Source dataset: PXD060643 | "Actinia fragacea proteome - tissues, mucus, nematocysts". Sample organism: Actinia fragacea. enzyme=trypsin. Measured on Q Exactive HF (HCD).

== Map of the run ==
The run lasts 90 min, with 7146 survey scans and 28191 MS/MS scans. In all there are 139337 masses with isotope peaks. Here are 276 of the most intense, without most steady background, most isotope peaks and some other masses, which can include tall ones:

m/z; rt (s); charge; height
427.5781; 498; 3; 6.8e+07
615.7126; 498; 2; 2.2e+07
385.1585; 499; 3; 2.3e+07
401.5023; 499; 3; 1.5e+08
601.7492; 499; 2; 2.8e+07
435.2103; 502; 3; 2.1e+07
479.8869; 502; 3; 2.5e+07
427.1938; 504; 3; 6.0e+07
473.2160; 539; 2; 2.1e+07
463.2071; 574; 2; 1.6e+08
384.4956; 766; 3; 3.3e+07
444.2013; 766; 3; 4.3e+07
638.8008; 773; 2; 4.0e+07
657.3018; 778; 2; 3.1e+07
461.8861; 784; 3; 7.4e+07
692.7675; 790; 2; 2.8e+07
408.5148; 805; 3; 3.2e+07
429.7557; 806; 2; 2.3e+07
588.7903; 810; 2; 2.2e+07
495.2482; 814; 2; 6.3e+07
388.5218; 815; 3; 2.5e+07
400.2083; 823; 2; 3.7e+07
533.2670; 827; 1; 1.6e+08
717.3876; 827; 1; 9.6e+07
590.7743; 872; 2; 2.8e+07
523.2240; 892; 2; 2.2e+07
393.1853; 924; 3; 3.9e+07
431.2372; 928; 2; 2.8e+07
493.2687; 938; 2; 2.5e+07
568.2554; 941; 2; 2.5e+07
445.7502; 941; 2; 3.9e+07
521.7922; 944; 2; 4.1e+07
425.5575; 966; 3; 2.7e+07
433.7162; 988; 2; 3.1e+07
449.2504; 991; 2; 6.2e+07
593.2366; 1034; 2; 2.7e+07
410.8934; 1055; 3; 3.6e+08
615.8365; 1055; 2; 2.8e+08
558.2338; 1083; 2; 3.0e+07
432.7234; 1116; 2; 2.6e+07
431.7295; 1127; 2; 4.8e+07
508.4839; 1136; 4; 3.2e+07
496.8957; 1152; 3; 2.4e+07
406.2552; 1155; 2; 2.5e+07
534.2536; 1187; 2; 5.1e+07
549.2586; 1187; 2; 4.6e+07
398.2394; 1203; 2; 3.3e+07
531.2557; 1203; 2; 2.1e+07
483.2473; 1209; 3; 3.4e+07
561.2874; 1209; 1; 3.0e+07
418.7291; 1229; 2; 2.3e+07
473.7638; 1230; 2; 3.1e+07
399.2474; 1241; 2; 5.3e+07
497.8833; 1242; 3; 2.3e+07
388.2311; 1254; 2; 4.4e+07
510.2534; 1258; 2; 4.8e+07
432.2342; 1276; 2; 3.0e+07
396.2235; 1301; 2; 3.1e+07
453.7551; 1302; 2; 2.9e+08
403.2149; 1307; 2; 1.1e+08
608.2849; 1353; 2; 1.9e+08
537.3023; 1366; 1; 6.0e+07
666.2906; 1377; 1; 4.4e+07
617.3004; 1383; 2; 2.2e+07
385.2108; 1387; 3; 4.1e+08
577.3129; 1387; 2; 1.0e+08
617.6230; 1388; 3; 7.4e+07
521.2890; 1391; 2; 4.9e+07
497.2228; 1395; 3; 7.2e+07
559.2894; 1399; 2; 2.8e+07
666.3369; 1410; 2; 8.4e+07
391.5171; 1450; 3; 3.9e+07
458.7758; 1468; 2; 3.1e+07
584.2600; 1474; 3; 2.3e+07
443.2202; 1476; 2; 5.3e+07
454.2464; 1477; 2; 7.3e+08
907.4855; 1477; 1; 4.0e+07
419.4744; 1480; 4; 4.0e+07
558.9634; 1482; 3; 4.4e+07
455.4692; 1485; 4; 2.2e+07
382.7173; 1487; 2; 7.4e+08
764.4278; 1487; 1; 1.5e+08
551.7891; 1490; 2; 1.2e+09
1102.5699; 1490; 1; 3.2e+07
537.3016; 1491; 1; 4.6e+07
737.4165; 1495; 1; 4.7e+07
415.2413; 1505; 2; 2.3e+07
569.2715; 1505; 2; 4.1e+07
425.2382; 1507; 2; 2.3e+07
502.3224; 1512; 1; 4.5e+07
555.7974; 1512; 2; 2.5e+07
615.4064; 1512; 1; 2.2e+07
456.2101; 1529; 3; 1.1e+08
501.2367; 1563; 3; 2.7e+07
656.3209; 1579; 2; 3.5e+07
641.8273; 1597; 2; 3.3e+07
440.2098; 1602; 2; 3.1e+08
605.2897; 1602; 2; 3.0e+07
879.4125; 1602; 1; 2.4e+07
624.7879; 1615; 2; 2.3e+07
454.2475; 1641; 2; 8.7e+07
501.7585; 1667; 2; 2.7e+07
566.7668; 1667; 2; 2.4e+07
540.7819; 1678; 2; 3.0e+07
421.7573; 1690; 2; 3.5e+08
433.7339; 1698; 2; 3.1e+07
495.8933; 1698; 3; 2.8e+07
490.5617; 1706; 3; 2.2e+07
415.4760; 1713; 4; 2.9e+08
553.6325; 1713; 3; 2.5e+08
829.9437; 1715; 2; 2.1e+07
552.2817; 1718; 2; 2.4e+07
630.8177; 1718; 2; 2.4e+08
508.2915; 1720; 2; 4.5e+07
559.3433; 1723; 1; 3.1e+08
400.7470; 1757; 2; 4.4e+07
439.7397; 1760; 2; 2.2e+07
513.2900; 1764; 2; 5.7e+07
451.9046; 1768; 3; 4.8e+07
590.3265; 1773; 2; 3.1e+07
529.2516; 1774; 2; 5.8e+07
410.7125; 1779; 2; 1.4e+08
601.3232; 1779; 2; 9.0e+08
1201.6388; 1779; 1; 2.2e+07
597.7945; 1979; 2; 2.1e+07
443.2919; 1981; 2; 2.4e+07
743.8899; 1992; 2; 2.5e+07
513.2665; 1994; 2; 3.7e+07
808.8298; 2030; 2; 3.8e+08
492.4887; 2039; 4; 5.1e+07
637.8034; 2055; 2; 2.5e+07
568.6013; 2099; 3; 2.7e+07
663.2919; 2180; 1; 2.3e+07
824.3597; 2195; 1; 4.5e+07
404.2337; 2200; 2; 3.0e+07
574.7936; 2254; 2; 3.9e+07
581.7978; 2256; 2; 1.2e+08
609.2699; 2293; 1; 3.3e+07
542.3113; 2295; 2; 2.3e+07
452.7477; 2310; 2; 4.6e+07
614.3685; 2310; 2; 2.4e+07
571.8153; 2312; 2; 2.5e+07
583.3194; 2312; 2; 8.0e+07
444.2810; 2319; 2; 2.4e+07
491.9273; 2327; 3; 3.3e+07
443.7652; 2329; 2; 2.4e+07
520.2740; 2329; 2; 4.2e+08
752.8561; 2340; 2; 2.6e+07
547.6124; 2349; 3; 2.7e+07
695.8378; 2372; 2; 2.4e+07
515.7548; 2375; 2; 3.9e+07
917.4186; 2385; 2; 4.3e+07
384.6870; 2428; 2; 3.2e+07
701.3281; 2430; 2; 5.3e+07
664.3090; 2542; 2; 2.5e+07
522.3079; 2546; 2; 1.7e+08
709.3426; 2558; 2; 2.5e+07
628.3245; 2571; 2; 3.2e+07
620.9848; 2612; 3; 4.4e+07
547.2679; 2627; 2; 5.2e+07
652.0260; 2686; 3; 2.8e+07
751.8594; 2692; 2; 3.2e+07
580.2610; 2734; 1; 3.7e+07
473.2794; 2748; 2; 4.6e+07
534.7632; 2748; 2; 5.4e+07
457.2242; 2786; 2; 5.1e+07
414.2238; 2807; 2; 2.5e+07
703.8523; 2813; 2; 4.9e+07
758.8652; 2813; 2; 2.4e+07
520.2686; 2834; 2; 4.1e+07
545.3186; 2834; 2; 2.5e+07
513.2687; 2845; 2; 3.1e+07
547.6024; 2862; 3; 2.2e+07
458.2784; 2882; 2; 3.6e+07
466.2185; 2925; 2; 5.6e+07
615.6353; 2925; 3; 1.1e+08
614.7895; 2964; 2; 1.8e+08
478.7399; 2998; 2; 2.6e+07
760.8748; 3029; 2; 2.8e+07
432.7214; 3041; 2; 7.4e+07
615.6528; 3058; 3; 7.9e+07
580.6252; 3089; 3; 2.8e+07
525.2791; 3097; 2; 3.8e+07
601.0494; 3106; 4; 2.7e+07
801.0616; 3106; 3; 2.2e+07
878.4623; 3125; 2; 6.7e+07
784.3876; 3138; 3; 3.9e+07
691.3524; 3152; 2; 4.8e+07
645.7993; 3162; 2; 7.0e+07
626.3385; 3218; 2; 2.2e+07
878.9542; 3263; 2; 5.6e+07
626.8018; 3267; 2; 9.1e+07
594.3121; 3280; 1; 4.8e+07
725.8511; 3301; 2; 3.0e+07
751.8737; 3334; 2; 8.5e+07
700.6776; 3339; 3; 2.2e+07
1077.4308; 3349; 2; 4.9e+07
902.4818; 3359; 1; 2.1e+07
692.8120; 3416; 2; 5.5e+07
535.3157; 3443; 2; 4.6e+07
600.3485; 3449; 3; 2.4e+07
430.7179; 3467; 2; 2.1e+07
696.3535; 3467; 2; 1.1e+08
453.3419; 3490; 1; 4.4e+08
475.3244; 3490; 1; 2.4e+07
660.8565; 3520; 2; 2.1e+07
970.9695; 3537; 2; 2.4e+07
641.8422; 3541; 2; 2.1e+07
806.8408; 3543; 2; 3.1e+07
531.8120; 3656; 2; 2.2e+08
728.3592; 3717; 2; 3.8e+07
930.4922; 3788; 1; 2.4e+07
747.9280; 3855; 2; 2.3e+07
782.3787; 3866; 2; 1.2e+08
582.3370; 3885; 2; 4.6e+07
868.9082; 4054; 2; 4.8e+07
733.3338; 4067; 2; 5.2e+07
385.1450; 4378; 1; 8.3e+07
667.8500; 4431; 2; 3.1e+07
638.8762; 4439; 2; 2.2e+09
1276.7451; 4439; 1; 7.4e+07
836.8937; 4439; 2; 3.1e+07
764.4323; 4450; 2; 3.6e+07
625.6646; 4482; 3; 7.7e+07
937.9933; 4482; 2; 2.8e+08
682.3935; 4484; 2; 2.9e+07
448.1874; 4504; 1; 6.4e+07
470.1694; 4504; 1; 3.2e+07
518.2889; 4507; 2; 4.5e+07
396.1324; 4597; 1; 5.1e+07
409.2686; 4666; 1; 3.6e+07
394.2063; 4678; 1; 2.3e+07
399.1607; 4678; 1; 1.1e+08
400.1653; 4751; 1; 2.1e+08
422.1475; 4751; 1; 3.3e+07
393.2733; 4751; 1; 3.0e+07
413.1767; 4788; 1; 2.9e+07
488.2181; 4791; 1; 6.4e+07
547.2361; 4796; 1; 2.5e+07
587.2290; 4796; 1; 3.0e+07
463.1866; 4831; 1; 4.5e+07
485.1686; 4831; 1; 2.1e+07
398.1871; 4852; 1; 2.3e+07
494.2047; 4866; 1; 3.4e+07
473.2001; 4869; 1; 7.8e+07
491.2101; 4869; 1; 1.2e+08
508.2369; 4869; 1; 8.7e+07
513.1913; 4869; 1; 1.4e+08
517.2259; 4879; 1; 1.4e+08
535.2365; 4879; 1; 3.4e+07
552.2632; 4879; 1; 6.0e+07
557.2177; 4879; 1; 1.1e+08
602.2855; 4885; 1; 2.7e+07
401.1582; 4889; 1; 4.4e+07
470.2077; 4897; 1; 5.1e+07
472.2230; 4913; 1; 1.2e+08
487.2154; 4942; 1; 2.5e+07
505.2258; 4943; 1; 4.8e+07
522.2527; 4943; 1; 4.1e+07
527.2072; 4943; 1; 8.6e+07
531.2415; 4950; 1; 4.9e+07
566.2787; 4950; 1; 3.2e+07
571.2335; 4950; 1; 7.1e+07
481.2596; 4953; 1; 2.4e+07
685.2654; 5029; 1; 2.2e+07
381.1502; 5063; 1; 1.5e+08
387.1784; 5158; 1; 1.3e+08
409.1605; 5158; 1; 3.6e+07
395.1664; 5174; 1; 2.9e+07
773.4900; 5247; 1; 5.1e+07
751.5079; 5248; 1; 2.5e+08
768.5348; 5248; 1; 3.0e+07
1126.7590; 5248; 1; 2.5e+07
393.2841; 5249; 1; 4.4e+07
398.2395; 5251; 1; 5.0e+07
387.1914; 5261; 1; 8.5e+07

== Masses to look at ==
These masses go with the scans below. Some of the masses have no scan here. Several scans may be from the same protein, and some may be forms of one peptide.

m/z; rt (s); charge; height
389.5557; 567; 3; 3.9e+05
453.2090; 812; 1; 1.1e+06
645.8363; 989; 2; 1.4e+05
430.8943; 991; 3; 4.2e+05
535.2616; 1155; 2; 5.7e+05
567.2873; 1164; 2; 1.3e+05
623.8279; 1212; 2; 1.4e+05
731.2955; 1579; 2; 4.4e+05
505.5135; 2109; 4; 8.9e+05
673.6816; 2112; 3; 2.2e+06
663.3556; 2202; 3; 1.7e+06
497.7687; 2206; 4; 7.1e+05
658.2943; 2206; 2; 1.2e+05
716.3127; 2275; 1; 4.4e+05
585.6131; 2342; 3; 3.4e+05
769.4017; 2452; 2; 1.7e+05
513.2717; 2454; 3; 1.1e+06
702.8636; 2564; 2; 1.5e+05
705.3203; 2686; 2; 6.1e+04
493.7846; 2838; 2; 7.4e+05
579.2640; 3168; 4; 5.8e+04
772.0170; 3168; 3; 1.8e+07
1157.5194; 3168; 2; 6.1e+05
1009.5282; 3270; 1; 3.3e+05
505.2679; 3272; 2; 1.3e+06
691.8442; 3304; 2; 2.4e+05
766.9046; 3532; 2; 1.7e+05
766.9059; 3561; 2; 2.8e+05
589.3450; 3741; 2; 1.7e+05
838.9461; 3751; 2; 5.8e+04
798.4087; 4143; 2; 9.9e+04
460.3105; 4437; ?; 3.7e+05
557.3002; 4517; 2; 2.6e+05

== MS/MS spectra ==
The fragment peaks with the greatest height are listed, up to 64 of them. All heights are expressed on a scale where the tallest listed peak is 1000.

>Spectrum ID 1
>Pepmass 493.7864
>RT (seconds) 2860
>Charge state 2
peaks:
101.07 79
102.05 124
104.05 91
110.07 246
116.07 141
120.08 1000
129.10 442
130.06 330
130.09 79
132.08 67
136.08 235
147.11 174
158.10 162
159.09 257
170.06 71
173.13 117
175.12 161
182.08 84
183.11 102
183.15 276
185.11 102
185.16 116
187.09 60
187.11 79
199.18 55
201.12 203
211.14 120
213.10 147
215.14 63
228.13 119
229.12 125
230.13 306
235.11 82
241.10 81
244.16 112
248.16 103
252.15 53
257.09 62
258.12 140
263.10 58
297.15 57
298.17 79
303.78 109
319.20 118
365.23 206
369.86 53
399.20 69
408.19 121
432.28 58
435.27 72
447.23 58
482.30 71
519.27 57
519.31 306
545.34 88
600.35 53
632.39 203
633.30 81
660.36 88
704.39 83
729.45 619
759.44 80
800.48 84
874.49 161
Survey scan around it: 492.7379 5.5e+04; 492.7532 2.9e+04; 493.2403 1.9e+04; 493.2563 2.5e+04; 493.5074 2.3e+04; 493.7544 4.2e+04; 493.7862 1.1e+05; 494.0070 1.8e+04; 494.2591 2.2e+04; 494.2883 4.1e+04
Top candidate: WAPLSLATK - 0.99
What each peak is:
m/z 729.45: y7
m/z 129.10: y1-H2O
m/z 230.13: a2
m/z 519.31: y5
m/z 159.09: Imm-W
m/z 365.23: y7^2
m/z 632.39: y6
m/z 147.11: y1
m/z 258.12: b2
m/z 319.20: y3
m/z 248.16: y2
m/z 800.48: y8
m/z 298.17: int. PLS
m/z 130.09: y1-NH3
m/z 482.30: int. PLSLA
m/z 432.28: y4

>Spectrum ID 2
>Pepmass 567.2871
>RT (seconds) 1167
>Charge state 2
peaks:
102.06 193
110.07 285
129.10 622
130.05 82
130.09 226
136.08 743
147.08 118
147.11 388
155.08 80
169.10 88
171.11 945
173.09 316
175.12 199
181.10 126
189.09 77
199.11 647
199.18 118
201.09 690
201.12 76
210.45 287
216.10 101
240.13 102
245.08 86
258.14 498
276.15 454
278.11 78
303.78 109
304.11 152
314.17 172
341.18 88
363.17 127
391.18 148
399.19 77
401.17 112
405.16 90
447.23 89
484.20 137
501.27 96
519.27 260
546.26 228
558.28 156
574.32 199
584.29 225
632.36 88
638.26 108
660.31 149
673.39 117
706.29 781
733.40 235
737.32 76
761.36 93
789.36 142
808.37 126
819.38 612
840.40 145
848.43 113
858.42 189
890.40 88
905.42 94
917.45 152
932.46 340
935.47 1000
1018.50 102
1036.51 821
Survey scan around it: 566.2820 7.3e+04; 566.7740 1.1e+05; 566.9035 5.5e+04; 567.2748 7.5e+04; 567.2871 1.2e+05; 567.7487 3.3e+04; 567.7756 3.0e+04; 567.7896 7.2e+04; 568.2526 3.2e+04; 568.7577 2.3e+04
Top candidate: PTSDTIKDEK - 0.99
What each peak is:
m/z 935.47: y8
m/z 171.11: a2
m/z 1036.51: y9
m/z 199.11: b2
m/z 129.10: y1-H2O
m/z 258.14: a3
m/z 276.15: y2
m/z 147.11: y1
m/z 519.27: y4
m/z 733.40: y6
m/z 130.09: y1-NH3
m/z 102.06: Imm-E
m/z 858.42: b8
m/z 558.28: precursor-H2O^2
m/z 304.11: int. TSD
m/z 917.45: y8-H2O
m/z 391.18: y3
m/z 840.40: b8-H2O
m/z 484.20: b5-H2O
m/z 181.10: b2-H2O
m/z 848.43: y7
m/z 401.17: b4
m/z 1018.50: y9-H2O
m/z 501.27: y4-H2O
m/z 405.16: int. TSDT
m/z 632.36: y5
m/z 245.08: int. DE
m/z 189.09: int. TS

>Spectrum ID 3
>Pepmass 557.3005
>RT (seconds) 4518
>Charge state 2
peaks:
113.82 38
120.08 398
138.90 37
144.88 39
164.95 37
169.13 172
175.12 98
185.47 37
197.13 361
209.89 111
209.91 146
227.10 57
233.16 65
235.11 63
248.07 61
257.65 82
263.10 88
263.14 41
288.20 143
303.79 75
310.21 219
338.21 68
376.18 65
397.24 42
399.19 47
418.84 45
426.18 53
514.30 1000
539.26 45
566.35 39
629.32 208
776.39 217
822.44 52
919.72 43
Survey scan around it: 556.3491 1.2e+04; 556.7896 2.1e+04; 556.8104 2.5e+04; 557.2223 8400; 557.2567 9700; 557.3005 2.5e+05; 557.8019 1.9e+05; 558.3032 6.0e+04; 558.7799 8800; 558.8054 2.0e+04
Top candidate: (-17.03)-QLIFDPEIR - 0.99
What each peak is:
m/z 514.30: y4
m/z 120.08: Imm-F
m/z 197.13: a2
m/z 310.21: a3
m/z 776.39: y6
m/z 629.32: y5
m/z 288.20: y2
m/z 175.12: y1
m/z 263.10: int. FD
m/z 257.65: y4^2
m/z 338.21: b3
m/z 376.18: int. IFD
m/z 235.11: int. FD-CO
m/z 227.10: int. PE

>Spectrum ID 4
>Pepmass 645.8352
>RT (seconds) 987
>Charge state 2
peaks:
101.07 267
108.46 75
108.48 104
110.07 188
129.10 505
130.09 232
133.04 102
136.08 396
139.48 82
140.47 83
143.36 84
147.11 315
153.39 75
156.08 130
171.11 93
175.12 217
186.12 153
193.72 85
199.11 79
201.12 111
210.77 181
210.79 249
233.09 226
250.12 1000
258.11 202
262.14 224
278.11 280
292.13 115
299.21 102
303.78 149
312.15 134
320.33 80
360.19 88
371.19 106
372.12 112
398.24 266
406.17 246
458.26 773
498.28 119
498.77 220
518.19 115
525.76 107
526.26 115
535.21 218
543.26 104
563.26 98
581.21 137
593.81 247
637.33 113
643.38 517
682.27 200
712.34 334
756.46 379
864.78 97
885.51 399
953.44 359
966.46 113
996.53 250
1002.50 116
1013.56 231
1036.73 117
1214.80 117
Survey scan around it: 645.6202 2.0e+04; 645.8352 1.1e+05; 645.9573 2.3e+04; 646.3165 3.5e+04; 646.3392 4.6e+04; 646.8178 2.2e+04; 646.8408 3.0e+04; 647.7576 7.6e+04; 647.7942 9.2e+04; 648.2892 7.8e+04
Top candidate: NYQEIGKPVDK - 0.99
What each peak is:
m/z 250.12: a2
m/z 458.26: y4
m/z 643.38: y6
m/z 129.10: y1-H2O
m/z 885.51: y8
m/z 136.08: Imm-Y
m/z 756.46: y7
m/z 147.11: y1
m/z 278.11: b2
m/z 101.07: Imm-Q
m/z 996.53: y9-NH3
m/z 406.17: b3
m/z 130.09: y1-NH3
m/z 1013.56: y9
m/z 262.14: y2
m/z 498.77: y9-NH3^2
m/z 535.21: b4
m/z 258.11: int. QE
m/z 186.12: int. GK
m/z 312.15: int. PVD
m/z 498.28: y9-H2O^2
m/z 292.13: int. YQ
m/z 518.19: b4-NH3
m/z 637.33: precursor-NH3^2
m/z 371.19: int. QEI
m/z 299.21: int. IGK
m/z 171.11: int. IG

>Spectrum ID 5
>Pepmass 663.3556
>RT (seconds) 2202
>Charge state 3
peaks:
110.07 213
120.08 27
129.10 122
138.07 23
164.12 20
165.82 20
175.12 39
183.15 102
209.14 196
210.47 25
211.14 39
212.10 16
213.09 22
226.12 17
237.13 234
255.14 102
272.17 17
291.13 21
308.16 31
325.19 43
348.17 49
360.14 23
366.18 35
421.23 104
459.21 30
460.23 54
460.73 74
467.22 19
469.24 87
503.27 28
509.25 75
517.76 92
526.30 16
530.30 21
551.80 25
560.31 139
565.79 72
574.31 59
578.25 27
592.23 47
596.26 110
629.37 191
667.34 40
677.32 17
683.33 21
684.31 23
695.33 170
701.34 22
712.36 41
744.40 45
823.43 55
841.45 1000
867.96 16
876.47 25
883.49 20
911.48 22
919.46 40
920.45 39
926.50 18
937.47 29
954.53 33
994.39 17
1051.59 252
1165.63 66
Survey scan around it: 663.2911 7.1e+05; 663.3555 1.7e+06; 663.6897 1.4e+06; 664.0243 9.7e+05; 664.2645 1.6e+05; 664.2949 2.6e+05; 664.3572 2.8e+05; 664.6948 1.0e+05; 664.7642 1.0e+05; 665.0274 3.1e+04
Top candidate: HVETEVKNPLPDVQNIR - 0.99
What each peak is:
m/z 841.45: y7
m/z 1051.59: y9
m/z 237.13: b2
m/z 110.07: Imm-H
m/z 209.14: a2
m/z 629.37: y5
m/z 695.33: b6
m/z 596.26: b5
m/z 421.23: y7^2
m/z 183.15: int. PL-CO
m/z 517.76: b9^2
m/z 469.24: b8^2
m/z 509.25: b9-NH3^2
m/z 460.73: b8-NH3^2
m/z 565.79: b10-NH3^2
m/z 1165.63: y10
m/z 574.31: b10^2
m/z 823.43: b7
m/z 460.23: b8-H2O^2
m/z 744.40: y6
m/z 325.19: int. NPL
m/z 919.46: b8-H2O
m/z 667.34: a6
m/z 175.12: y1
m/z 211.14: int. PL
m/z 920.45: b8-NH3
m/z 366.18: b3
m/z 954.53: y8
m/z 459.21: int. VETE
m/z 937.47: b8
m/z 578.25: b5-H2O
m/z 876.47: y15^2
m/z 360.14: int. ETE
m/z 213.09: int. PD
m/z 530.30: y4
m/z 467.22: b4
m/z 677.32: b6-H2O
m/z 212.10: int. NP
m/z 526.30: y9^2
m/z 867.96: y15-NH3^2

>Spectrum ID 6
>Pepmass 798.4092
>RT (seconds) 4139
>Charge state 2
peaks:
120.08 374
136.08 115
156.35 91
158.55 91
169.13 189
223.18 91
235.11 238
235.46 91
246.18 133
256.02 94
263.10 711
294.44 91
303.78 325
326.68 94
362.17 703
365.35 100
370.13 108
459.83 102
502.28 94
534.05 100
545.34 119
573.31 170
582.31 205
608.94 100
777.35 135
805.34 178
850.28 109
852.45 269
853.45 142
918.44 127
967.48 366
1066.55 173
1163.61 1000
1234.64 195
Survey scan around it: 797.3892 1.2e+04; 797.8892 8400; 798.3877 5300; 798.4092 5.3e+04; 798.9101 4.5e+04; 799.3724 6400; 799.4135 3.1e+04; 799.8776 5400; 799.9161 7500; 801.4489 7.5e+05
Top candidate: FDVAPVDGSYWIVK - 0.99
What each peak is:
m/z 1163.61: y10
m/z 263.10: b2
m/z 362.17: b3
m/z 120.08: Imm-F
m/z 967.48: y8
m/z 852.45: y7
m/z 235.11: a2
m/z 582.31: y10^2
m/z 1234.64: y11
m/z 1066.55: y9
m/z 573.31: y10-H2O^2
m/z 246.18: y2
m/z 545.34: y4
m/z 136.08: Imm-Y

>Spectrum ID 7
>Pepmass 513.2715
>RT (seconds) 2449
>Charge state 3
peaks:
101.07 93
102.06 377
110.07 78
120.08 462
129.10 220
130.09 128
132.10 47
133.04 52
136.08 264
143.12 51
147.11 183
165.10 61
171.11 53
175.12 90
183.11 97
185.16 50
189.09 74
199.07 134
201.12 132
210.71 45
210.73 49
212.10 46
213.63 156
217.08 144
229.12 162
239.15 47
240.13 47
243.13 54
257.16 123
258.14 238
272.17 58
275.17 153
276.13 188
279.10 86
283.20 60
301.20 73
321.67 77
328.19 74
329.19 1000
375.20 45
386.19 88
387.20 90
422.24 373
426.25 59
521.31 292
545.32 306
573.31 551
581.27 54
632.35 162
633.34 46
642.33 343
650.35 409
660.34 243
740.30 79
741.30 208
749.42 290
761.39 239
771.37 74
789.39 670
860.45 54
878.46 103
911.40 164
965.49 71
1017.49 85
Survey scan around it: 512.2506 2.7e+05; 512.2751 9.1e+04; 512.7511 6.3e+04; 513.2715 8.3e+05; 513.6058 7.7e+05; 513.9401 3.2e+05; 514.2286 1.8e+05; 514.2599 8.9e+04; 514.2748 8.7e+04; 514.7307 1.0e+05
Top candidate: RTAPFSEVEVFQK - 0.99
What each peak is:
m/z 329.19: b3
m/z 789.39: b7
m/z 573.31: b5
m/z 120.08: Imm-F
m/z 650.35: y5
m/z 102.06: Imm-E
m/z 422.24: y3
m/z 642.33: b6-H2O
m/z 545.32: a5
m/z 521.31: y4
m/z 749.42: y6
m/z 660.34: b6
m/z 761.39: a7
m/z 258.14: y2-NH3
m/z 129.10: y1-H2O
m/z 276.13: int. FQ
m/z 147.11: y1
m/z 229.12: int. EV
m/z 632.35: a6
m/z 213.63: b4^2
m/z 275.17: y2
m/z 217.08: int. SE
m/z 199.07: int. SE-H2O
m/z 201.12: int. EV-CO
m/z 130.09: y1-NH3
m/z 257.16: y2-H2O
m/z 878.46: y7
m/z 101.07: Imm-Q
m/z 386.19: b7-H2O^2
m/z 1017.49: b9
m/z 321.67: b6-H2O^2
m/z 771.37: b7-H2O
m/z 328.19: int. VEV
m/z 189.09: int. SE-CO
m/z 301.20: a3
m/z 965.49: y8
m/z 165.10: b3^2
m/z 426.25: b4
m/z 860.45: y7-H2O
m/z 375.20: int. VFQ

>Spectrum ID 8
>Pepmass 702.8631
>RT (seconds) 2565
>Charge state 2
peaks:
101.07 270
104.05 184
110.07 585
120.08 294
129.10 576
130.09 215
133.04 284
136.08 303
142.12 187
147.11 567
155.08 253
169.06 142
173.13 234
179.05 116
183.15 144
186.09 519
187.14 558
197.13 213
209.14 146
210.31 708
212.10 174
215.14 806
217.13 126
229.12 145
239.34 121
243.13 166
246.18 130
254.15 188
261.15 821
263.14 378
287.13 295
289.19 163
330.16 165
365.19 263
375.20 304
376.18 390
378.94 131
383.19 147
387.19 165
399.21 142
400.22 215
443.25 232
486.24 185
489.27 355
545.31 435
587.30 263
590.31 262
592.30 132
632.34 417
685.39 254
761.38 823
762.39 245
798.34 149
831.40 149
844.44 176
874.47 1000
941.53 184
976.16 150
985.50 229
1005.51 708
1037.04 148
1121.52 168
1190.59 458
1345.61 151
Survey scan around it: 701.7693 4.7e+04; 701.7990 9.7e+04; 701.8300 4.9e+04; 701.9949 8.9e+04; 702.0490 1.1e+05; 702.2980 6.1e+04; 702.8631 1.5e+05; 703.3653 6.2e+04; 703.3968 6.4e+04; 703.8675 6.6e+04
Top candidate: LTGQMLESPAMVK - 0.99
What each peak is:
m/z 874.47: y8
m/z 761.38: y7
m/z 215.14: b2
m/z 1005.51: y9
m/z 129.10: y1-H2O
m/z 147.11: y1
m/z 187.14: a2
m/z 1190.59: y11
m/z 545.31: y5
m/z 632.34: y6
m/z 287.13: int. TGQ
m/z 101.07: Imm-Q
m/z 130.09: y1-NH3
m/z 400.22: b4
m/z 197.13: b2-H2O
m/z 254.15: b3-H2O
m/z 104.05: Imm-M
m/z 330.16: int. LES
m/z 383.19: b4-NH3
m/z 399.21: int. PAMV
m/z 246.18: y2

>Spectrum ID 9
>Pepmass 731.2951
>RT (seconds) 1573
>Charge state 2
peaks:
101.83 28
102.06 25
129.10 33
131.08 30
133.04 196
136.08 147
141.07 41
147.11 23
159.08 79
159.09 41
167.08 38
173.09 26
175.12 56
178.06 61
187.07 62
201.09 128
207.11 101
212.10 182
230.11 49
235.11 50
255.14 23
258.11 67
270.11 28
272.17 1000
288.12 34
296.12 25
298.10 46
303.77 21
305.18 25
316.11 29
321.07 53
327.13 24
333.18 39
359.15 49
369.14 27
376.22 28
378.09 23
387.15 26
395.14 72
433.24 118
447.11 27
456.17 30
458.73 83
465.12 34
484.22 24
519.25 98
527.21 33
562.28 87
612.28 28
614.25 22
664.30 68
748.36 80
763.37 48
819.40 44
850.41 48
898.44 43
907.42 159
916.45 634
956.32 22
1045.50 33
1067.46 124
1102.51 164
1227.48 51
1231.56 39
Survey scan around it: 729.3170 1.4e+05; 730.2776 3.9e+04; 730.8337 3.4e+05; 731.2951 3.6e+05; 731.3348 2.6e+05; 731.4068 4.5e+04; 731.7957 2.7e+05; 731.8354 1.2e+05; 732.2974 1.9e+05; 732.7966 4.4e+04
Top candidate: YAC(+57.02)C(+57.02)GSVNYDPR - 0.99
What each peak is:
m/z 272.17: y2
m/z 133.04: Imm-C(cam)
m/z 907.42: y8
m/z 136.08: Imm-Y
m/z 1067.46: y9
m/z 207.11: a2
m/z 395.14: b3
m/z 664.30: y5
m/z 175.12: y1
m/z 1227.48: y10
m/z 235.11: b2
m/z 850.41: y7
m/z 763.37: y6
m/z 465.12: int. C(+57.02)C(+57.02)GS
m/z 255.14: y2-NH3
m/z 378.09: int. C(+57.02)C(+57.02)G
m/z 614.25: y10^2
Further peaks fit a co-eluting peptide: ASAEGEPAWEGAGTK, 2+, precursor 730.83. Ions: y1 147.11, b2 159.08, b3 230.11, y3 305.18, b4 359.15, y4 376.22, y5 433.24, y6 562.28, y7 748.36, y8 819.40, y9 916.45, y10 1045.50, y11 1102.51, y12 1231.56

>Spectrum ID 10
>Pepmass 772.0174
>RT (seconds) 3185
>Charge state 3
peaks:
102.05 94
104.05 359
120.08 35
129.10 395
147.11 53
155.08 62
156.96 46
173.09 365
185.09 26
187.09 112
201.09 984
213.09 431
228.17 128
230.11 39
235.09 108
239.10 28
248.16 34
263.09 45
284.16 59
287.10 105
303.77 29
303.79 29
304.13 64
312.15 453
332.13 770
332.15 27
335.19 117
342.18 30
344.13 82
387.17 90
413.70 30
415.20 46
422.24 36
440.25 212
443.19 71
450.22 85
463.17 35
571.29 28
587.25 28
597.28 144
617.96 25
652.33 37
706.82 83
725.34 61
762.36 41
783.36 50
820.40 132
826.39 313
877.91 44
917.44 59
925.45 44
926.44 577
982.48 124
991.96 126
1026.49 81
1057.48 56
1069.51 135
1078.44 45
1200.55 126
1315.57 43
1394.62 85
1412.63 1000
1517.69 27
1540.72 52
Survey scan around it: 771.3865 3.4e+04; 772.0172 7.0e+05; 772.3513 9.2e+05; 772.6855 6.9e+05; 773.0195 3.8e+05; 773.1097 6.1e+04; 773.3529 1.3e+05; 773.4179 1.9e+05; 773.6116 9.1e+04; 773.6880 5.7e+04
Top candidate: AEMMPDVKPDMSGVTQFDSTK - 0.99
What each peak is:
m/z 1412.63: y13
m/z 201.09: b2
m/z 332.13: b3
m/z 926.44: y17^2
m/z 312.15: int. PDV
m/z 213.09: int. PD
m/z 129.10: y1-H2O
m/z 173.09: a2
m/z 104.05: Imm-M
m/z 826.39: y7
m/z 440.25: int. PDVK
m/z 597.28: y5
m/z 1069.51: y10
m/z 820.40: y15^2
m/z 228.17: int. VK
m/z 991.96: y18^2
m/z 1200.55: y11
m/z 982.48: y9
m/z 335.19: y3
m/z 235.09: int. MM-CO
m/z 102.05: Imm-E
m/z 450.22: y4
m/z 1394.62: y13-H2O
m/z 706.82: y13^2
m/z 344.13: int. MPD
m/z 443.19: b8-NH3^2
m/z 304.13: a3
m/z 725.34: y6
m/z 917.44: y17-H2O^2
m/z 1057.48: y19^2
m/z 147.11: y1
m/z 1540.72: y14
m/z 263.09: int. MM
m/z 925.45: y8
m/z 877.91: y16^2
m/z 1315.57: y12
m/z 762.36: y14-NH3^2
m/z 230.11: int. TQ
m/z 652.33: int. PDVKPD
m/z 463.17: b4
m/z 120.08: Imm-F
m/z 248.16: y2
m/z 413.70: y7^2
m/z 587.25: int. PDMSGV
m/z 185.09: int. PD-CO

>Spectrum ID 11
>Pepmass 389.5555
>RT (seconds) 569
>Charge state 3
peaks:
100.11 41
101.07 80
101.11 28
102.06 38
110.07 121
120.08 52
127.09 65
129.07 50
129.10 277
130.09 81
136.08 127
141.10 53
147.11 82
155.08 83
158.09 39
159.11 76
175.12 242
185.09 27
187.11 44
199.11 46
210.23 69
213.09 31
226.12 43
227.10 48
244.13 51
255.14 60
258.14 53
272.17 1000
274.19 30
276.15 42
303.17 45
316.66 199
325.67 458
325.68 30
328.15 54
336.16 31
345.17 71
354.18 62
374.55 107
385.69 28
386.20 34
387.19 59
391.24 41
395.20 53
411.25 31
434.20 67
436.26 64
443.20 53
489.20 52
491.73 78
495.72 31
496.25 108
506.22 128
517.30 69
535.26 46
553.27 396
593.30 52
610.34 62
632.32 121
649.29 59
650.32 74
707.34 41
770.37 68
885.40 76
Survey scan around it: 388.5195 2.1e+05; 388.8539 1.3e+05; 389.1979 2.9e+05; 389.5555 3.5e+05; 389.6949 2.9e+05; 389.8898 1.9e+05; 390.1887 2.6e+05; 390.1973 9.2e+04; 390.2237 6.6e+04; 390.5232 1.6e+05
Top candidate: LK(+57.02)HVDLQEK - 0.45; else LKH(+57.02)VDLQEK - 0.25
What each peak is for the leading candidate:
m/z 129.10: y1-H2O
m/z 632.32: y5
m/z 110.07: Imm-H
m/z 147.11: y1
m/z 130.09: y1-NH3
m/z 101.07: Imm-Q
m/z 517.30: y4
m/z 436.26: b3
m/z 387.19: y3-NH3
m/z 141.10: b2-H2O^2
m/z 258.14: y2-H2O
m/z 276.15: y2
m/z 102.06: Imm-E
m/z 386.20: y3-H2O
m/z 325.68: b5^2
m/z 101.11: Imm-K

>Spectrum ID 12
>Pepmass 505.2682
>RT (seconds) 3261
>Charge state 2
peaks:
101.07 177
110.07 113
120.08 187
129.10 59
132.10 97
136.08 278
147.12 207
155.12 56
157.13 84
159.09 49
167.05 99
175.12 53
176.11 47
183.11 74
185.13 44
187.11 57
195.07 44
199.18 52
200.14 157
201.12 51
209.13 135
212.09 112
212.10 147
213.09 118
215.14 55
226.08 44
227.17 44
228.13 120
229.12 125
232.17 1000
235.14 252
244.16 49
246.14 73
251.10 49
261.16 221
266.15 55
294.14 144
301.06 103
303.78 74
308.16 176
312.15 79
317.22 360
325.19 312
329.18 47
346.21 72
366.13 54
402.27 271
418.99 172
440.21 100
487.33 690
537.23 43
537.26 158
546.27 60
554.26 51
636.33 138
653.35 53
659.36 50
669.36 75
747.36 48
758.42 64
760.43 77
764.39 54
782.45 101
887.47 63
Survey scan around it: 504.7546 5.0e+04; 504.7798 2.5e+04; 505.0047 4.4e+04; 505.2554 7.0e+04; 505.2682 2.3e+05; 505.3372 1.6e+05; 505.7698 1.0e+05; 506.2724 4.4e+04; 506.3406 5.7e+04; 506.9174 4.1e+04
Top candidate: NPLPDVQNI - 0.99
What each peak is:
m/z 325.19: b3
m/z 101.07: Imm-Q
m/z 308.16: b3-NH3
m/z 537.26: b5
m/z 212.10: b2
m/z 636.33: b6
m/z 229.12: y2-NH3
m/z 228.13: y2-H2O
m/z 132.10: y1
m/z 246.14: y2
m/z 764.39: b7
m/z 747.36: b7-NH3
m/z 195.07: b2-NH3

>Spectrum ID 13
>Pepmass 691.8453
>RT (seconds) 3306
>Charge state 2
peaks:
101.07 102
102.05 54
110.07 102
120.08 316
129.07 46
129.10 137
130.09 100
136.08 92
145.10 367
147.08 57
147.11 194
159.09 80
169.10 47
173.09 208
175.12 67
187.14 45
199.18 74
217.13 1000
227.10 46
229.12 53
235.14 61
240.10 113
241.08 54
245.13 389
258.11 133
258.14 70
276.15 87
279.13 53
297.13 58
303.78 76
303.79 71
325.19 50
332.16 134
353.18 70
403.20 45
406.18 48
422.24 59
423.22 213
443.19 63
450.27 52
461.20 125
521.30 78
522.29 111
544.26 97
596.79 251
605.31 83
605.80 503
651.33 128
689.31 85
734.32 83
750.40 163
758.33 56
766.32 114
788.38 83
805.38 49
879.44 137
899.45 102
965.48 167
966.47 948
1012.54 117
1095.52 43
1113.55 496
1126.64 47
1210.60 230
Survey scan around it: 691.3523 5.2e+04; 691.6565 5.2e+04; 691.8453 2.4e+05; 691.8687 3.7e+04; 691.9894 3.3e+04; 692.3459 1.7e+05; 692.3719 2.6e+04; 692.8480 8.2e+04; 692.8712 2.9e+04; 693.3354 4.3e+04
Top candidate: TAPFSEVEVFQ(+0.98)K - 0.99
What each peak is:
m/z 217.13: int. PF-CO
m/z 966.47: y8
m/z 605.80: y10^2
m/z 1113.55: y9
m/z 245.13: int. PF
m/z 145.10: a2
m/z 120.08: Imm-F
m/z 596.79: y10-H2O^2
m/z 1210.60: y10
m/z 423.22: y3
m/z 173.09: b2
m/z 147.11: y1
m/z 750.40: y6
m/z 879.44: y7
m/z 129.10: y1-H2O
m/z 332.16: int. PFS
m/z 651.33: y5
m/z 461.20: int. PFSE
m/z 522.29: y4
m/z 130.09: y1-NH3
m/z 276.15: y2
m/z 689.31: int. PFSEVE
m/z 258.14: y2-H2O
m/z 102.05: Imm-E
m/z 229.12: int. EV
m/z 169.10: int. AP
m/z 403.20: int. APFS
m/z 1095.52: y9-H2O

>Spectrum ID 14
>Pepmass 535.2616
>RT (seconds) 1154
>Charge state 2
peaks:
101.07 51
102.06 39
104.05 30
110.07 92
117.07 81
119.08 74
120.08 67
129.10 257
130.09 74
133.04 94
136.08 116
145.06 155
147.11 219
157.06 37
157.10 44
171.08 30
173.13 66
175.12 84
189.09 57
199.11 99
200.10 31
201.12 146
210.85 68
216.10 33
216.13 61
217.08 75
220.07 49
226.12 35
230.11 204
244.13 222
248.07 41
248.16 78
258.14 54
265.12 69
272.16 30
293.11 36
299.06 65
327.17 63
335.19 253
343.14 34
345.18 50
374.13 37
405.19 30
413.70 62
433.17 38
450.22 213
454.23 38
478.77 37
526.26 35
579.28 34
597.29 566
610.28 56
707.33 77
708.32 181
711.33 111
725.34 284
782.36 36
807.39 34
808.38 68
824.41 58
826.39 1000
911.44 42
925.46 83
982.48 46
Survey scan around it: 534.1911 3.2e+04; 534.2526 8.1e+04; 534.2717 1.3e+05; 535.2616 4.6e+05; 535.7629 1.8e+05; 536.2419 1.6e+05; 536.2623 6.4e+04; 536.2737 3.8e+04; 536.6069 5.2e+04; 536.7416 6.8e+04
Against scan 10, the neutral mass is about 1244.52 Da lighter. Shared peaks include scan 10's y3, y4, y5, y6, y7, y7^2, y8 and y9.
Top candidate: SGVTQFDSTK - 0.99
What each peak is:
m/z 826.39: y7
m/z 597.29: y5
m/z 725.34: y6
m/z 129.10: y1-H2O
m/z 335.19: y3
m/z 244.13: b3
m/z 147.11: y1
m/z 450.22: y4
m/z 230.11: int. TQ
m/z 708.32: y6-NH3
m/z 145.06: b2
m/z 201.12: int. VT
m/z 925.46: y8
m/z 117.07: a2
m/z 248.16: y2
m/z 707.33: y6-H2O
m/z 130.09: y1-NH3
m/z 808.38: y7-H2O
m/z 120.08: Imm-F
m/z 173.13: int. VT-CO
m/z 327.17: b4-H2O
m/z 413.70: y7^2
m/z 216.13: a3
m/z 189.09: int. ST
m/z 258.14: int. GVT
m/z 101.07: Imm-Q
m/z 345.18: b4
m/z 982.48: y9
m/z 157.10: int. GV
m/z 454.23: y8-H2O^2
m/z 526.26: precursor-H2O^2
m/z 226.12: b3-H2O
m/z 579.28: y5-H2O
m/z 405.19: y7-NH3^2
m/z 171.08: int. ST-H2O

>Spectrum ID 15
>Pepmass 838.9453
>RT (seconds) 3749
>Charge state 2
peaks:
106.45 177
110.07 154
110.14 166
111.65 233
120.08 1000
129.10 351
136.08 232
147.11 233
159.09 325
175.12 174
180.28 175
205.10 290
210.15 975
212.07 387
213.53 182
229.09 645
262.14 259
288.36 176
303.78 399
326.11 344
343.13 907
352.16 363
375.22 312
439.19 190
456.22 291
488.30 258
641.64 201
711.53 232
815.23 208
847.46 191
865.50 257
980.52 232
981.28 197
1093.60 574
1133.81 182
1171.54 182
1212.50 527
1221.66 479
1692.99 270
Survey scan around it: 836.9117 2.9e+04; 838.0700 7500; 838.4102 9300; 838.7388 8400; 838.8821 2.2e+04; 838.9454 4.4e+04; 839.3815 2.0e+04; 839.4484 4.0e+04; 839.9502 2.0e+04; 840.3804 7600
Top candidate: NNNIQIDTLYIIDK - 0.99
What each peak is:
m/z 343.13: b3
m/z 229.09: b2
m/z 1093.60: y9
m/z 1221.66: y10
m/z 212.07: b2-NH3
m/z 129.10: y1-H2O
m/z 326.11: b3-NH3
m/z 375.22: y3
m/z 456.22: b4
m/z 262.14: y2
m/z 488.30: y4
m/z 865.50: y7
m/z 147.11: y1
m/z 980.52: y8
m/z 136.08: Imm-Y
m/z 439.19: b4-NH3

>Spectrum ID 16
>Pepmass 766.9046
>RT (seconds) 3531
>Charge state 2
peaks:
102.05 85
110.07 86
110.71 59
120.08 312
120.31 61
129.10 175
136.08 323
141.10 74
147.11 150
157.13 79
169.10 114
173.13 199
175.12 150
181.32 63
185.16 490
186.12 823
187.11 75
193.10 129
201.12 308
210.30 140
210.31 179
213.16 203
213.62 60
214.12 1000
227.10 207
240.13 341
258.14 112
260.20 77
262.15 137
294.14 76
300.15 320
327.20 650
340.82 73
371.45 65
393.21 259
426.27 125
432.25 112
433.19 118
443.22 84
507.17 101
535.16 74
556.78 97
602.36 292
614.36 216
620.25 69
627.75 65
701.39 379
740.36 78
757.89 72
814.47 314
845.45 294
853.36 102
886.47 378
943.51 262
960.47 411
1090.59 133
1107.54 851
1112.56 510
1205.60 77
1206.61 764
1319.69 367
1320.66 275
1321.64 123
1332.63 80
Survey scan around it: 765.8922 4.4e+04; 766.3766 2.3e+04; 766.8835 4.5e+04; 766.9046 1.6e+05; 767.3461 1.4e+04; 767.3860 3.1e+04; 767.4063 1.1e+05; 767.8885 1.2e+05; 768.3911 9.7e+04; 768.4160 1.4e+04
Top candidate: NVIVFDQN(+0.98)GIGISR - 0.90; else NVIVFDQ(+0.98)NGIGISR - 0.05
What each peak is for the leading candidate:
m/z 214.12: b2
m/z 1107.54: y10
m/z 186.12: a2
m/z 1206.61: y11
m/z 327.20: b3
m/z 185.16: int. VI-CO
m/z 960.47: y9
m/z 1319.69: y12
m/z 240.13: int. GIS-H2O
m/z 120.08: Imm-F
m/z 201.12: int. IS
m/z 845.45: y8
m/z 602.36: y6
m/z 213.16: int. VI
m/z 173.13: int. IS-CO
m/z 175.12: y1
m/z 262.15: y2
m/z 426.27: b4
m/z 258.14: int. GIS
m/z 432.25: y4
m/z 757.89: precursor-H2O^2

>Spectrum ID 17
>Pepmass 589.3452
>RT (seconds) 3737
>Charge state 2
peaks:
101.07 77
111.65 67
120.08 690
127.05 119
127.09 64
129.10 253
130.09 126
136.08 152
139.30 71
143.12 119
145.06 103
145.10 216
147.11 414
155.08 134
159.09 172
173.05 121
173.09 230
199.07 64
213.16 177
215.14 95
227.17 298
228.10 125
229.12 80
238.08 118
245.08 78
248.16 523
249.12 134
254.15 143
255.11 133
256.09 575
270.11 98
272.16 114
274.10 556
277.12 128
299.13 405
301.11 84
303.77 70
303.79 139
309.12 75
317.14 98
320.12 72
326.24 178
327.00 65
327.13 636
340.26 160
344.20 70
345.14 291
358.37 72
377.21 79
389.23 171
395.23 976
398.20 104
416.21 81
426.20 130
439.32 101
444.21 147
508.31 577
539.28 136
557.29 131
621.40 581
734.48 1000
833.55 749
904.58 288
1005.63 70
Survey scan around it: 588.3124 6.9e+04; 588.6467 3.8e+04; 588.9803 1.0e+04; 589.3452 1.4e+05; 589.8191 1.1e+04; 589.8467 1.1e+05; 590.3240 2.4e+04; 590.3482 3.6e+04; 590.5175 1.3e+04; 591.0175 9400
Top candidate: GDTAVILIFTK - 0.99
What each peak is:
m/z 734.48: y6
m/z 395.23: y3
m/z 833.55: y7
m/z 120.08: Imm-F
m/z 327.13: b4-H2O
m/z 621.40: y5
m/z 508.31: y4
m/z 256.09: b3-H2O
m/z 274.10: b3
m/z 248.16: y2
m/z 147.11: y1
m/z 227.17: int. IL
m/z 345.14: b4
m/z 904.58: y8
m/z 129.10: y1-H2O
m/z 173.09: int. TA
m/z 145.10: int. TA-CO
m/z 326.24: int. VIL
m/z 213.16: int. VI
m/z 340.26: int. ILI
m/z 444.21: b5
m/z 254.15: int. TAV-H2O
m/z 539.28: b6-H2O
m/z 249.12: int. FT
m/z 155.08: int. TA-H2O
m/z 557.29: b6
m/z 426.20: b5-H2O
m/z 130.09: y1-NH3
m/z 173.05: b2
m/z 272.16: int. TAV
m/z 145.06: a2
m/z 439.32: int. VILI
m/z 317.14: a4
m/z 416.21: a5
m/z 377.21: y3-H2O
m/z 1005.63: y9

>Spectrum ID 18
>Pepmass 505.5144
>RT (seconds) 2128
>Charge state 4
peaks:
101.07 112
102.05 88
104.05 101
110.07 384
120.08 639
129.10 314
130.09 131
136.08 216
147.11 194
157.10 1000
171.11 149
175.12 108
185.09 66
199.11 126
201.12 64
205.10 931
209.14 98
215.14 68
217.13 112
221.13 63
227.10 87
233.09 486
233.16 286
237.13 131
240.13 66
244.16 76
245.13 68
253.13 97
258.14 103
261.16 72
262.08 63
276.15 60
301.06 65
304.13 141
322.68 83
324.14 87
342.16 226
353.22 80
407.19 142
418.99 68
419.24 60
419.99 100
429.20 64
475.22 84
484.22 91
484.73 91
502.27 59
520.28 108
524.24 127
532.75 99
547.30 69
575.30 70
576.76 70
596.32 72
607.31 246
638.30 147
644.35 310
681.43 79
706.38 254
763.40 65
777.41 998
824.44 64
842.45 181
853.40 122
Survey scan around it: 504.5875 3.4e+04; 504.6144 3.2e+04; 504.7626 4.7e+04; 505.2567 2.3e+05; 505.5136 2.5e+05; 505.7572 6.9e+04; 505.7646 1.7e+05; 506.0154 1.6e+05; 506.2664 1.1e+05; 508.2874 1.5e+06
Top candidate: HVETEEKNPLPTPQMLR - 0.99
What each peak is:
m/z 110.07: Imm-H
m/z 644.35: y5
m/z 842.45: y7
m/z 237.13: b2
m/z 524.24: b9-NH3^2
m/z 853.40: b7
m/z 101.07: Imm-Q
m/z 175.12: y1
m/z 104.05: Imm-M
m/z 532.75: b9^2
m/z 209.14: a2
m/z 484.73: b8^2 M+1
m/z 484.22: b8^2
m/z 102.05: Imm-E
m/z 475.22: b8-H2O^2
m/z 322.68: y5^2
m/z 547.30: y4
m/z 824.44: y7-H2O
m/z 419.24: y3

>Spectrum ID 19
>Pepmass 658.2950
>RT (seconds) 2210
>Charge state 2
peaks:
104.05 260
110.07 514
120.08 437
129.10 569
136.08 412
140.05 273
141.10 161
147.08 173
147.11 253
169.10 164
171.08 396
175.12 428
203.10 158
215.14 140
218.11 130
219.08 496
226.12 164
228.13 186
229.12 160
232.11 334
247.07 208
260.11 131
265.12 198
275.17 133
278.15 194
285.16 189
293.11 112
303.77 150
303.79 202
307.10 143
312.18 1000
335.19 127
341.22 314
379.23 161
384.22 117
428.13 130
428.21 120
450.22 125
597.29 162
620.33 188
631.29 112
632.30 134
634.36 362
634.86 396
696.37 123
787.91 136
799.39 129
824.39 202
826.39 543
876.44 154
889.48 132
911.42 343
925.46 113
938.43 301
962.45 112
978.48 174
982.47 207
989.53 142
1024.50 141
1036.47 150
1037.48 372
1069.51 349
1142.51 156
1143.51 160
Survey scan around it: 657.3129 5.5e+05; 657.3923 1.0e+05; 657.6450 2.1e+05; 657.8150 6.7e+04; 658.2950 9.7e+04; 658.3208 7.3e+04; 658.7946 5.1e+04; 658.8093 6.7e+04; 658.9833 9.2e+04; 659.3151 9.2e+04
Against scan 14, the neutral mass is about 246.07 Da heavier. Recurring here: that scan's y1, y3, y4, y5, y7, y8 and y9.
Top candidate: DMSGVTQFDSTK - 0.99
What each peak is:
m/z 129.10: y1-H2O
m/z 826.39: y7
m/z 219.08: a2
m/z 120.08: Imm-F
m/z 1069.51: y10
m/z 104.05: Imm-M
m/z 147.11: y1
m/z 247.07: b2
m/z 982.47: y9
m/z 597.29: y5
m/z 335.19: y3
m/z 450.22: y4
m/z 925.46: y8

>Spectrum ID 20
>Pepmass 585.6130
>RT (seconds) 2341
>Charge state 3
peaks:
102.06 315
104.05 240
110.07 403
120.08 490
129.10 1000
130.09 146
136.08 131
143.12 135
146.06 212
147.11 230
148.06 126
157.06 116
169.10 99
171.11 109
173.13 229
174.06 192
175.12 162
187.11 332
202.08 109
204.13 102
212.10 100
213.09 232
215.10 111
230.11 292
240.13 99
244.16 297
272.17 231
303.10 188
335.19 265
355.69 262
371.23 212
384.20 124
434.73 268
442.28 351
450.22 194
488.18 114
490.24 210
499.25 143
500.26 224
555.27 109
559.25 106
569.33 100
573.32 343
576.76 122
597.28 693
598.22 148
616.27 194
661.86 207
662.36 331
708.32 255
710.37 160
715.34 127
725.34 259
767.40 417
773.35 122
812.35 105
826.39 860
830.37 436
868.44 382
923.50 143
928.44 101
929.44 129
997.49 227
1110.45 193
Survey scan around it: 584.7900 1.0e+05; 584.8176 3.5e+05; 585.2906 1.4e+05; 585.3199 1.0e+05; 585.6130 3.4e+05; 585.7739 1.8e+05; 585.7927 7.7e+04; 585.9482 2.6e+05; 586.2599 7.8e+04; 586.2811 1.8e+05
Compared with scan 19, this peptide measures about 439.24 Da heavier. Recurring here: that scan's y1, y3, y4, y5 and y7.
Top candidate: DVKPDMSGVTQFDSTK - 0.99
What each peak is:
m/z 129.10: y1-H2O
m/z 826.39: y7
m/z 597.28: y5
m/z 120.08: Imm-F
m/z 830.37: b8
m/z 187.11: a2
m/z 335.19: y3
m/z 725.34: y6
m/z 708.32: y6-NH3
m/z 104.05: Imm-M
m/z 147.11: y1
m/z 450.22: y4
m/z 130.09: y1-NH3
m/z 929.44: b9
m/z 773.35: b7
m/z 488.18: int. PDMSG
m/z 215.10: b2
m/z 555.27: b5
m/z 812.35: b8-H2O

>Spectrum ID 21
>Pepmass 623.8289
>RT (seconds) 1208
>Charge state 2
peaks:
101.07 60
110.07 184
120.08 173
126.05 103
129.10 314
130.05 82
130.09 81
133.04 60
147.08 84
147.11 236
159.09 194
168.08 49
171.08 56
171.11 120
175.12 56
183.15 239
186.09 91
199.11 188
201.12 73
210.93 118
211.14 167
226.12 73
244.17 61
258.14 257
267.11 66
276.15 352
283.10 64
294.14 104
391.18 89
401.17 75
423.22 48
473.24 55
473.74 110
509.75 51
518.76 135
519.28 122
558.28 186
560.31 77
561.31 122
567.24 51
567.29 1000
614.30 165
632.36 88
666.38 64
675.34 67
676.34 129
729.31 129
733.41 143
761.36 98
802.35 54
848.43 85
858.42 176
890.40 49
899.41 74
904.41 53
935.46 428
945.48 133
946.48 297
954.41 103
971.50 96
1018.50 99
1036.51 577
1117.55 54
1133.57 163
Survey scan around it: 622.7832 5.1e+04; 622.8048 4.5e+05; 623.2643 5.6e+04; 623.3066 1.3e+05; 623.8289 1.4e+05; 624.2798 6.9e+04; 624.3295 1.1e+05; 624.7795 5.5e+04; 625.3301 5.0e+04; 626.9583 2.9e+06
Relative to scan 2, this peptide measures about 113.08 Da heavier. Recurring here: scan 2's y2, y3, y4, y5, y6, y7, y8 and y9. Shifted by that mass: that scan's b8 to 971.50 (b9 here).
Top candidate: LPTSDTIKDEK - 0.99
What each peak is:
m/z 567.29: y10^2
m/z 1036.51: y9
m/z 935.46: y8
m/z 276.15: y2
m/z 129.10: y1-H2O
m/z 258.14: y2-H2O
m/z 183.15: a2
m/z 147.11: y1
m/z 199.11: int. PT
m/z 558.28: y10-H2O^2
m/z 211.14: b2
m/z 1133.57: y10
m/z 733.41: y6
m/z 518.76: y9^2
m/z 519.28: y4
m/z 171.11: int. PT-CO
m/z 1018.50: y9-H2O
m/z 971.50: b9
m/z 391.18: y3
m/z 632.36: y5
m/z 848.43: y7
m/z 130.09: y1-NH3
m/z 401.17: int. PTSD
m/z 509.75: y9-H2O^2

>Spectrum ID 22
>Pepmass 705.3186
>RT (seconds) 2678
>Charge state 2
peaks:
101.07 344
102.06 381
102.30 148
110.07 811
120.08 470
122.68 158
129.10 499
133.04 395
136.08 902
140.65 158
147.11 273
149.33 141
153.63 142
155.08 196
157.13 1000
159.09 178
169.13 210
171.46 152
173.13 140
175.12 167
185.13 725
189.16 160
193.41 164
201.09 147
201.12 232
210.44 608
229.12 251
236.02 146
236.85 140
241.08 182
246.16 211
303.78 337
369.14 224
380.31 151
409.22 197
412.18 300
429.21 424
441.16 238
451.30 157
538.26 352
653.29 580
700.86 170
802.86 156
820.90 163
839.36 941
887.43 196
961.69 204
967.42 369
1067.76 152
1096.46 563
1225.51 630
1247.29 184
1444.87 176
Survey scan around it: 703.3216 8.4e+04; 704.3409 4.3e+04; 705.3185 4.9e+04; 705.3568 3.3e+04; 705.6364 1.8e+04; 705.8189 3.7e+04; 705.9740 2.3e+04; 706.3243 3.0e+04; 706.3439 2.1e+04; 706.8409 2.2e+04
Top candidate: ALEEQWDEYAR - 0.99
What each peak is:
m/z 157.13: a2
m/z 839.36: y6
m/z 136.08: Imm-Y
m/z 185.13: b2
m/z 1225.51: y9
m/z 653.29: y5
m/z 1096.46: y8
m/z 102.06: Imm-E
m/z 967.42: y7
m/z 538.26: y4
m/z 101.07: Imm-Q
m/z 246.16: y2
m/z 409.22: y3
m/z 159.09: Imm-W
m/z 175.12: y1

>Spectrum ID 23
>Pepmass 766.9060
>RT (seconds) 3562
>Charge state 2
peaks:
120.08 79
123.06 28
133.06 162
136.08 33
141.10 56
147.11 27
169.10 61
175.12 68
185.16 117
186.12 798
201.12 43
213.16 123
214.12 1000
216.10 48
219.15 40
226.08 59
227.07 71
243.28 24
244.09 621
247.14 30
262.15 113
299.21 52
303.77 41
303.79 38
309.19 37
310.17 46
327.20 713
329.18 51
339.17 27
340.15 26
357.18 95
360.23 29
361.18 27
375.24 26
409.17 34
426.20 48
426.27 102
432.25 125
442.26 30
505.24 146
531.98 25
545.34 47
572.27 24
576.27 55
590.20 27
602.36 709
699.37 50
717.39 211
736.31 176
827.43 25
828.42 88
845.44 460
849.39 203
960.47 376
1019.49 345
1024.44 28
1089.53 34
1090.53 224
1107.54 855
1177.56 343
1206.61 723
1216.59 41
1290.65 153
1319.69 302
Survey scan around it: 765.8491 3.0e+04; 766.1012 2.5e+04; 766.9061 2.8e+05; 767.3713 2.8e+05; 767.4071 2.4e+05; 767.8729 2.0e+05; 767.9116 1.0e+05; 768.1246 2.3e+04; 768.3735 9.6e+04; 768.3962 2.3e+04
The same precursor as scan 16. The peaks in common include that scan's y2, y4, y6, y8, y9, y10, y11 and y12.
Top candidate: NVIVFDQN(+0.98)GIGISR - 0.99
What each peak is:
m/z 214.12: b2
m/z 1107.54: y10
m/z 186.12: a2
m/z 1206.61: y11
m/z 327.20: b3
m/z 602.36: y6
m/z 244.09: int. DQ
m/z 845.44: y8
m/z 960.47: y9
m/z 1319.69: y12
m/z 717.39: y7
m/z 432.25: y4
m/z 213.16: int. VI
m/z 185.16: int. VI-CO
m/z 262.15: y2
m/z 426.27: b4
m/z 828.42: y8-NH3
m/z 120.08: Imm-F
m/z 175.12: y1
m/z 299.21: a3
m/z 699.37: y7-H2O
m/z 216.10: int. DQ-CO
m/z 545.34: y5
m/z 310.17: b3-NH3
m/z 201.12: int. IS
m/z 219.15: int. VF-CO
m/z 309.19: b3-H2O
m/z 1089.53: y10-H2O
m/z 247.14: int. VF
m/z 360.23: int. IVF
m/z 375.24: y3
m/z 827.43: y8-H2O

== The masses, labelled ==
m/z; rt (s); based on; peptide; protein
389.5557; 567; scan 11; LK(+57.02)HVDLQEK (only a guess); Microtubule-associated protein futsch-like (A0A6P8ICI1), if the peptide is right
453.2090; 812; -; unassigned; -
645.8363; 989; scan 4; NYQEIGKPVDK; Endothelin-converting enzyme homolog isoform X1 (A0A6P8IYD3)
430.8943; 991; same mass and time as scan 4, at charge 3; NYQEIGKPVDK; Endothelin-converting enzyme homolog isoform X1 (A0A6P8IYD3)
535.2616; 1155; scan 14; SGVTQFDSTK; Microtubule-associated protein futsch-like (A0A6P8ICI1)
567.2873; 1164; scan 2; PTSDTIKDEK; Microtubule-associated protein futsch-like (A0A6P8ICI1)
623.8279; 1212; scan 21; LPTSDTIKDEK; Microtubule-associated protein futsch-like (A0A6P8ICI1)
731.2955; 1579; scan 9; YAC(+57.02)C(+57.02)GSVNYDPR; Galaxin-like (A0A6P8J5B9)
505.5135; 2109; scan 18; HVETEEKNPLPTPQMLR; Microtubule-associated protein futsch-like (A0A6P8ICI1)
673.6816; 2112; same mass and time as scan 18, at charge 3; HVETEEKNPLPTPQMLR; Microtubule-associated protein futsch-like (A0A6P8ICI1)
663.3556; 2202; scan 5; HVETEVKNPLPDVQNIR; Microtubule-associated protein futsch-like (A0A6P8ICI1)
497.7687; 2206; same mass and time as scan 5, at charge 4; HVETEVKNPLPDVQNIR; Microtubule-associated protein futsch-like (A0A6P8ICI1)
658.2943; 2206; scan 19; DMSGVTQFDSTK; Microtubule-associated protein futsch-like (A0A6P8ICI1)
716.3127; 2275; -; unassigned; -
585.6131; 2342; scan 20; DVKPDMSGVTQFDSTK; Microtubule-associated protein futsch-like (A0A6P8ICI1)
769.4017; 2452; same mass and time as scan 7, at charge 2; RTAPFSEVEVFQK; Microtubule-associated protein futsch-like (A0A6P8ICI1)
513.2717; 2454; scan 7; RTAPFSEVEVFQK; Microtubule-associated protein futsch-like (A0A6P8ICI1)
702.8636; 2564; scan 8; LTGQMLESPAMVK; Protein LONG AFTER FAR-RED 3-like (A0A6P8I2F3)
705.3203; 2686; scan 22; ALEEQWDEYAR; Protein LONG AFTER FAR-RED 3-like (A0A6P8I2F3)
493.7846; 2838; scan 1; WAPLSLATK; Protein LONG AFTER FAR-RED 3-like (A0A6P8I2F3)
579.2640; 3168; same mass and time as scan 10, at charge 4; AEMMPDVKPDMSGVTQFDSTK; Microtubule-associated protein futsch-like (A0A6P8ICI1)
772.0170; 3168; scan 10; AEMMPDVKPDMSGVTQFDSTK; Microtubule-associated protein futsch-like (A0A6P8ICI1)
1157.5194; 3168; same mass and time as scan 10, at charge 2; AEMMPDVKPDMSGVTQFDSTK; Microtubule-associated protein futsch-like (A0A6P8ICI1)
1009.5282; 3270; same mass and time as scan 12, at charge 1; NPLPDVQNI; Microtubule-associated protein futsch-like (A0A6P8ICI1)
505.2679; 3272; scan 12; NPLPDVQNI; Microtubule-associated protein futsch-like (A0A6P8ICI1)
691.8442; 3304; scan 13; TAPFSEVEVFQ(+0.98)K; Microtubule-associated protein futsch-like (A0A6P8ICI1)
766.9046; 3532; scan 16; NVIVFDQN(+0.98)GIGISR (site uncertain); Endothelin-converting enzyme homolog isoform X1 (A0A6P8IYD3)
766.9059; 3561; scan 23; NVIVFDQN(+0.98)GIGISR; Endothelin-converting enzyme homolog isoform X1 (A0A6P8IYD3)
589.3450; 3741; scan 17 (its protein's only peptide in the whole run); GDTAVILIFTK; Neural cell adhesion molecule 1-like (A0A6P8ICQ8) (rests on one peptide)
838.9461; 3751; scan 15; NNNIQIDTLYIIDK; Uncharacterized protein LOC116299945 isoform X1 (A0A6P8I8Y7)
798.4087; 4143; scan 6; FDVAPVDGSYWIVK; Temperature-induced lipocalin-1-like (A0A6P8IR58)
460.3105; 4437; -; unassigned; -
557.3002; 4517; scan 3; (-17.03)-QLIFDPEIR; Endothelin-converting enzyme homolog isoform X1 (A0A6P8IYD3)

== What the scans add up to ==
- Scans 1, 8 and 22: 3 peptides of Protein LONG AFTER FAR-RED 3-like (LOC116297822, A0A6P8I2F3, Actinia tenebrosa). These scans cover residues 187-199, 215-225 and 446-454 of its 570 residues.
- Scans 2, 5, 7, 10, 12, 13, 14, 18, 19, 20 and 21: 11 peptides of Microtubule-associated protein futsch-like (LOC116298974, A0A6P8ICI1, Actinia tenebrosa). These scans cover residues 70-93, 98-135 and 174-190 of its 348 residues. Scan 11 may belong here too.
- Scans 3, 4, 16 and 23: 3 peptides of Endothelin-converting enzyme homolog isoform X1 (LOC116305239, A0A6P8IYD3, Actinia tenebrosa). These scans cover residues 171-179, 267-280 and 562-572 of its 788 residues.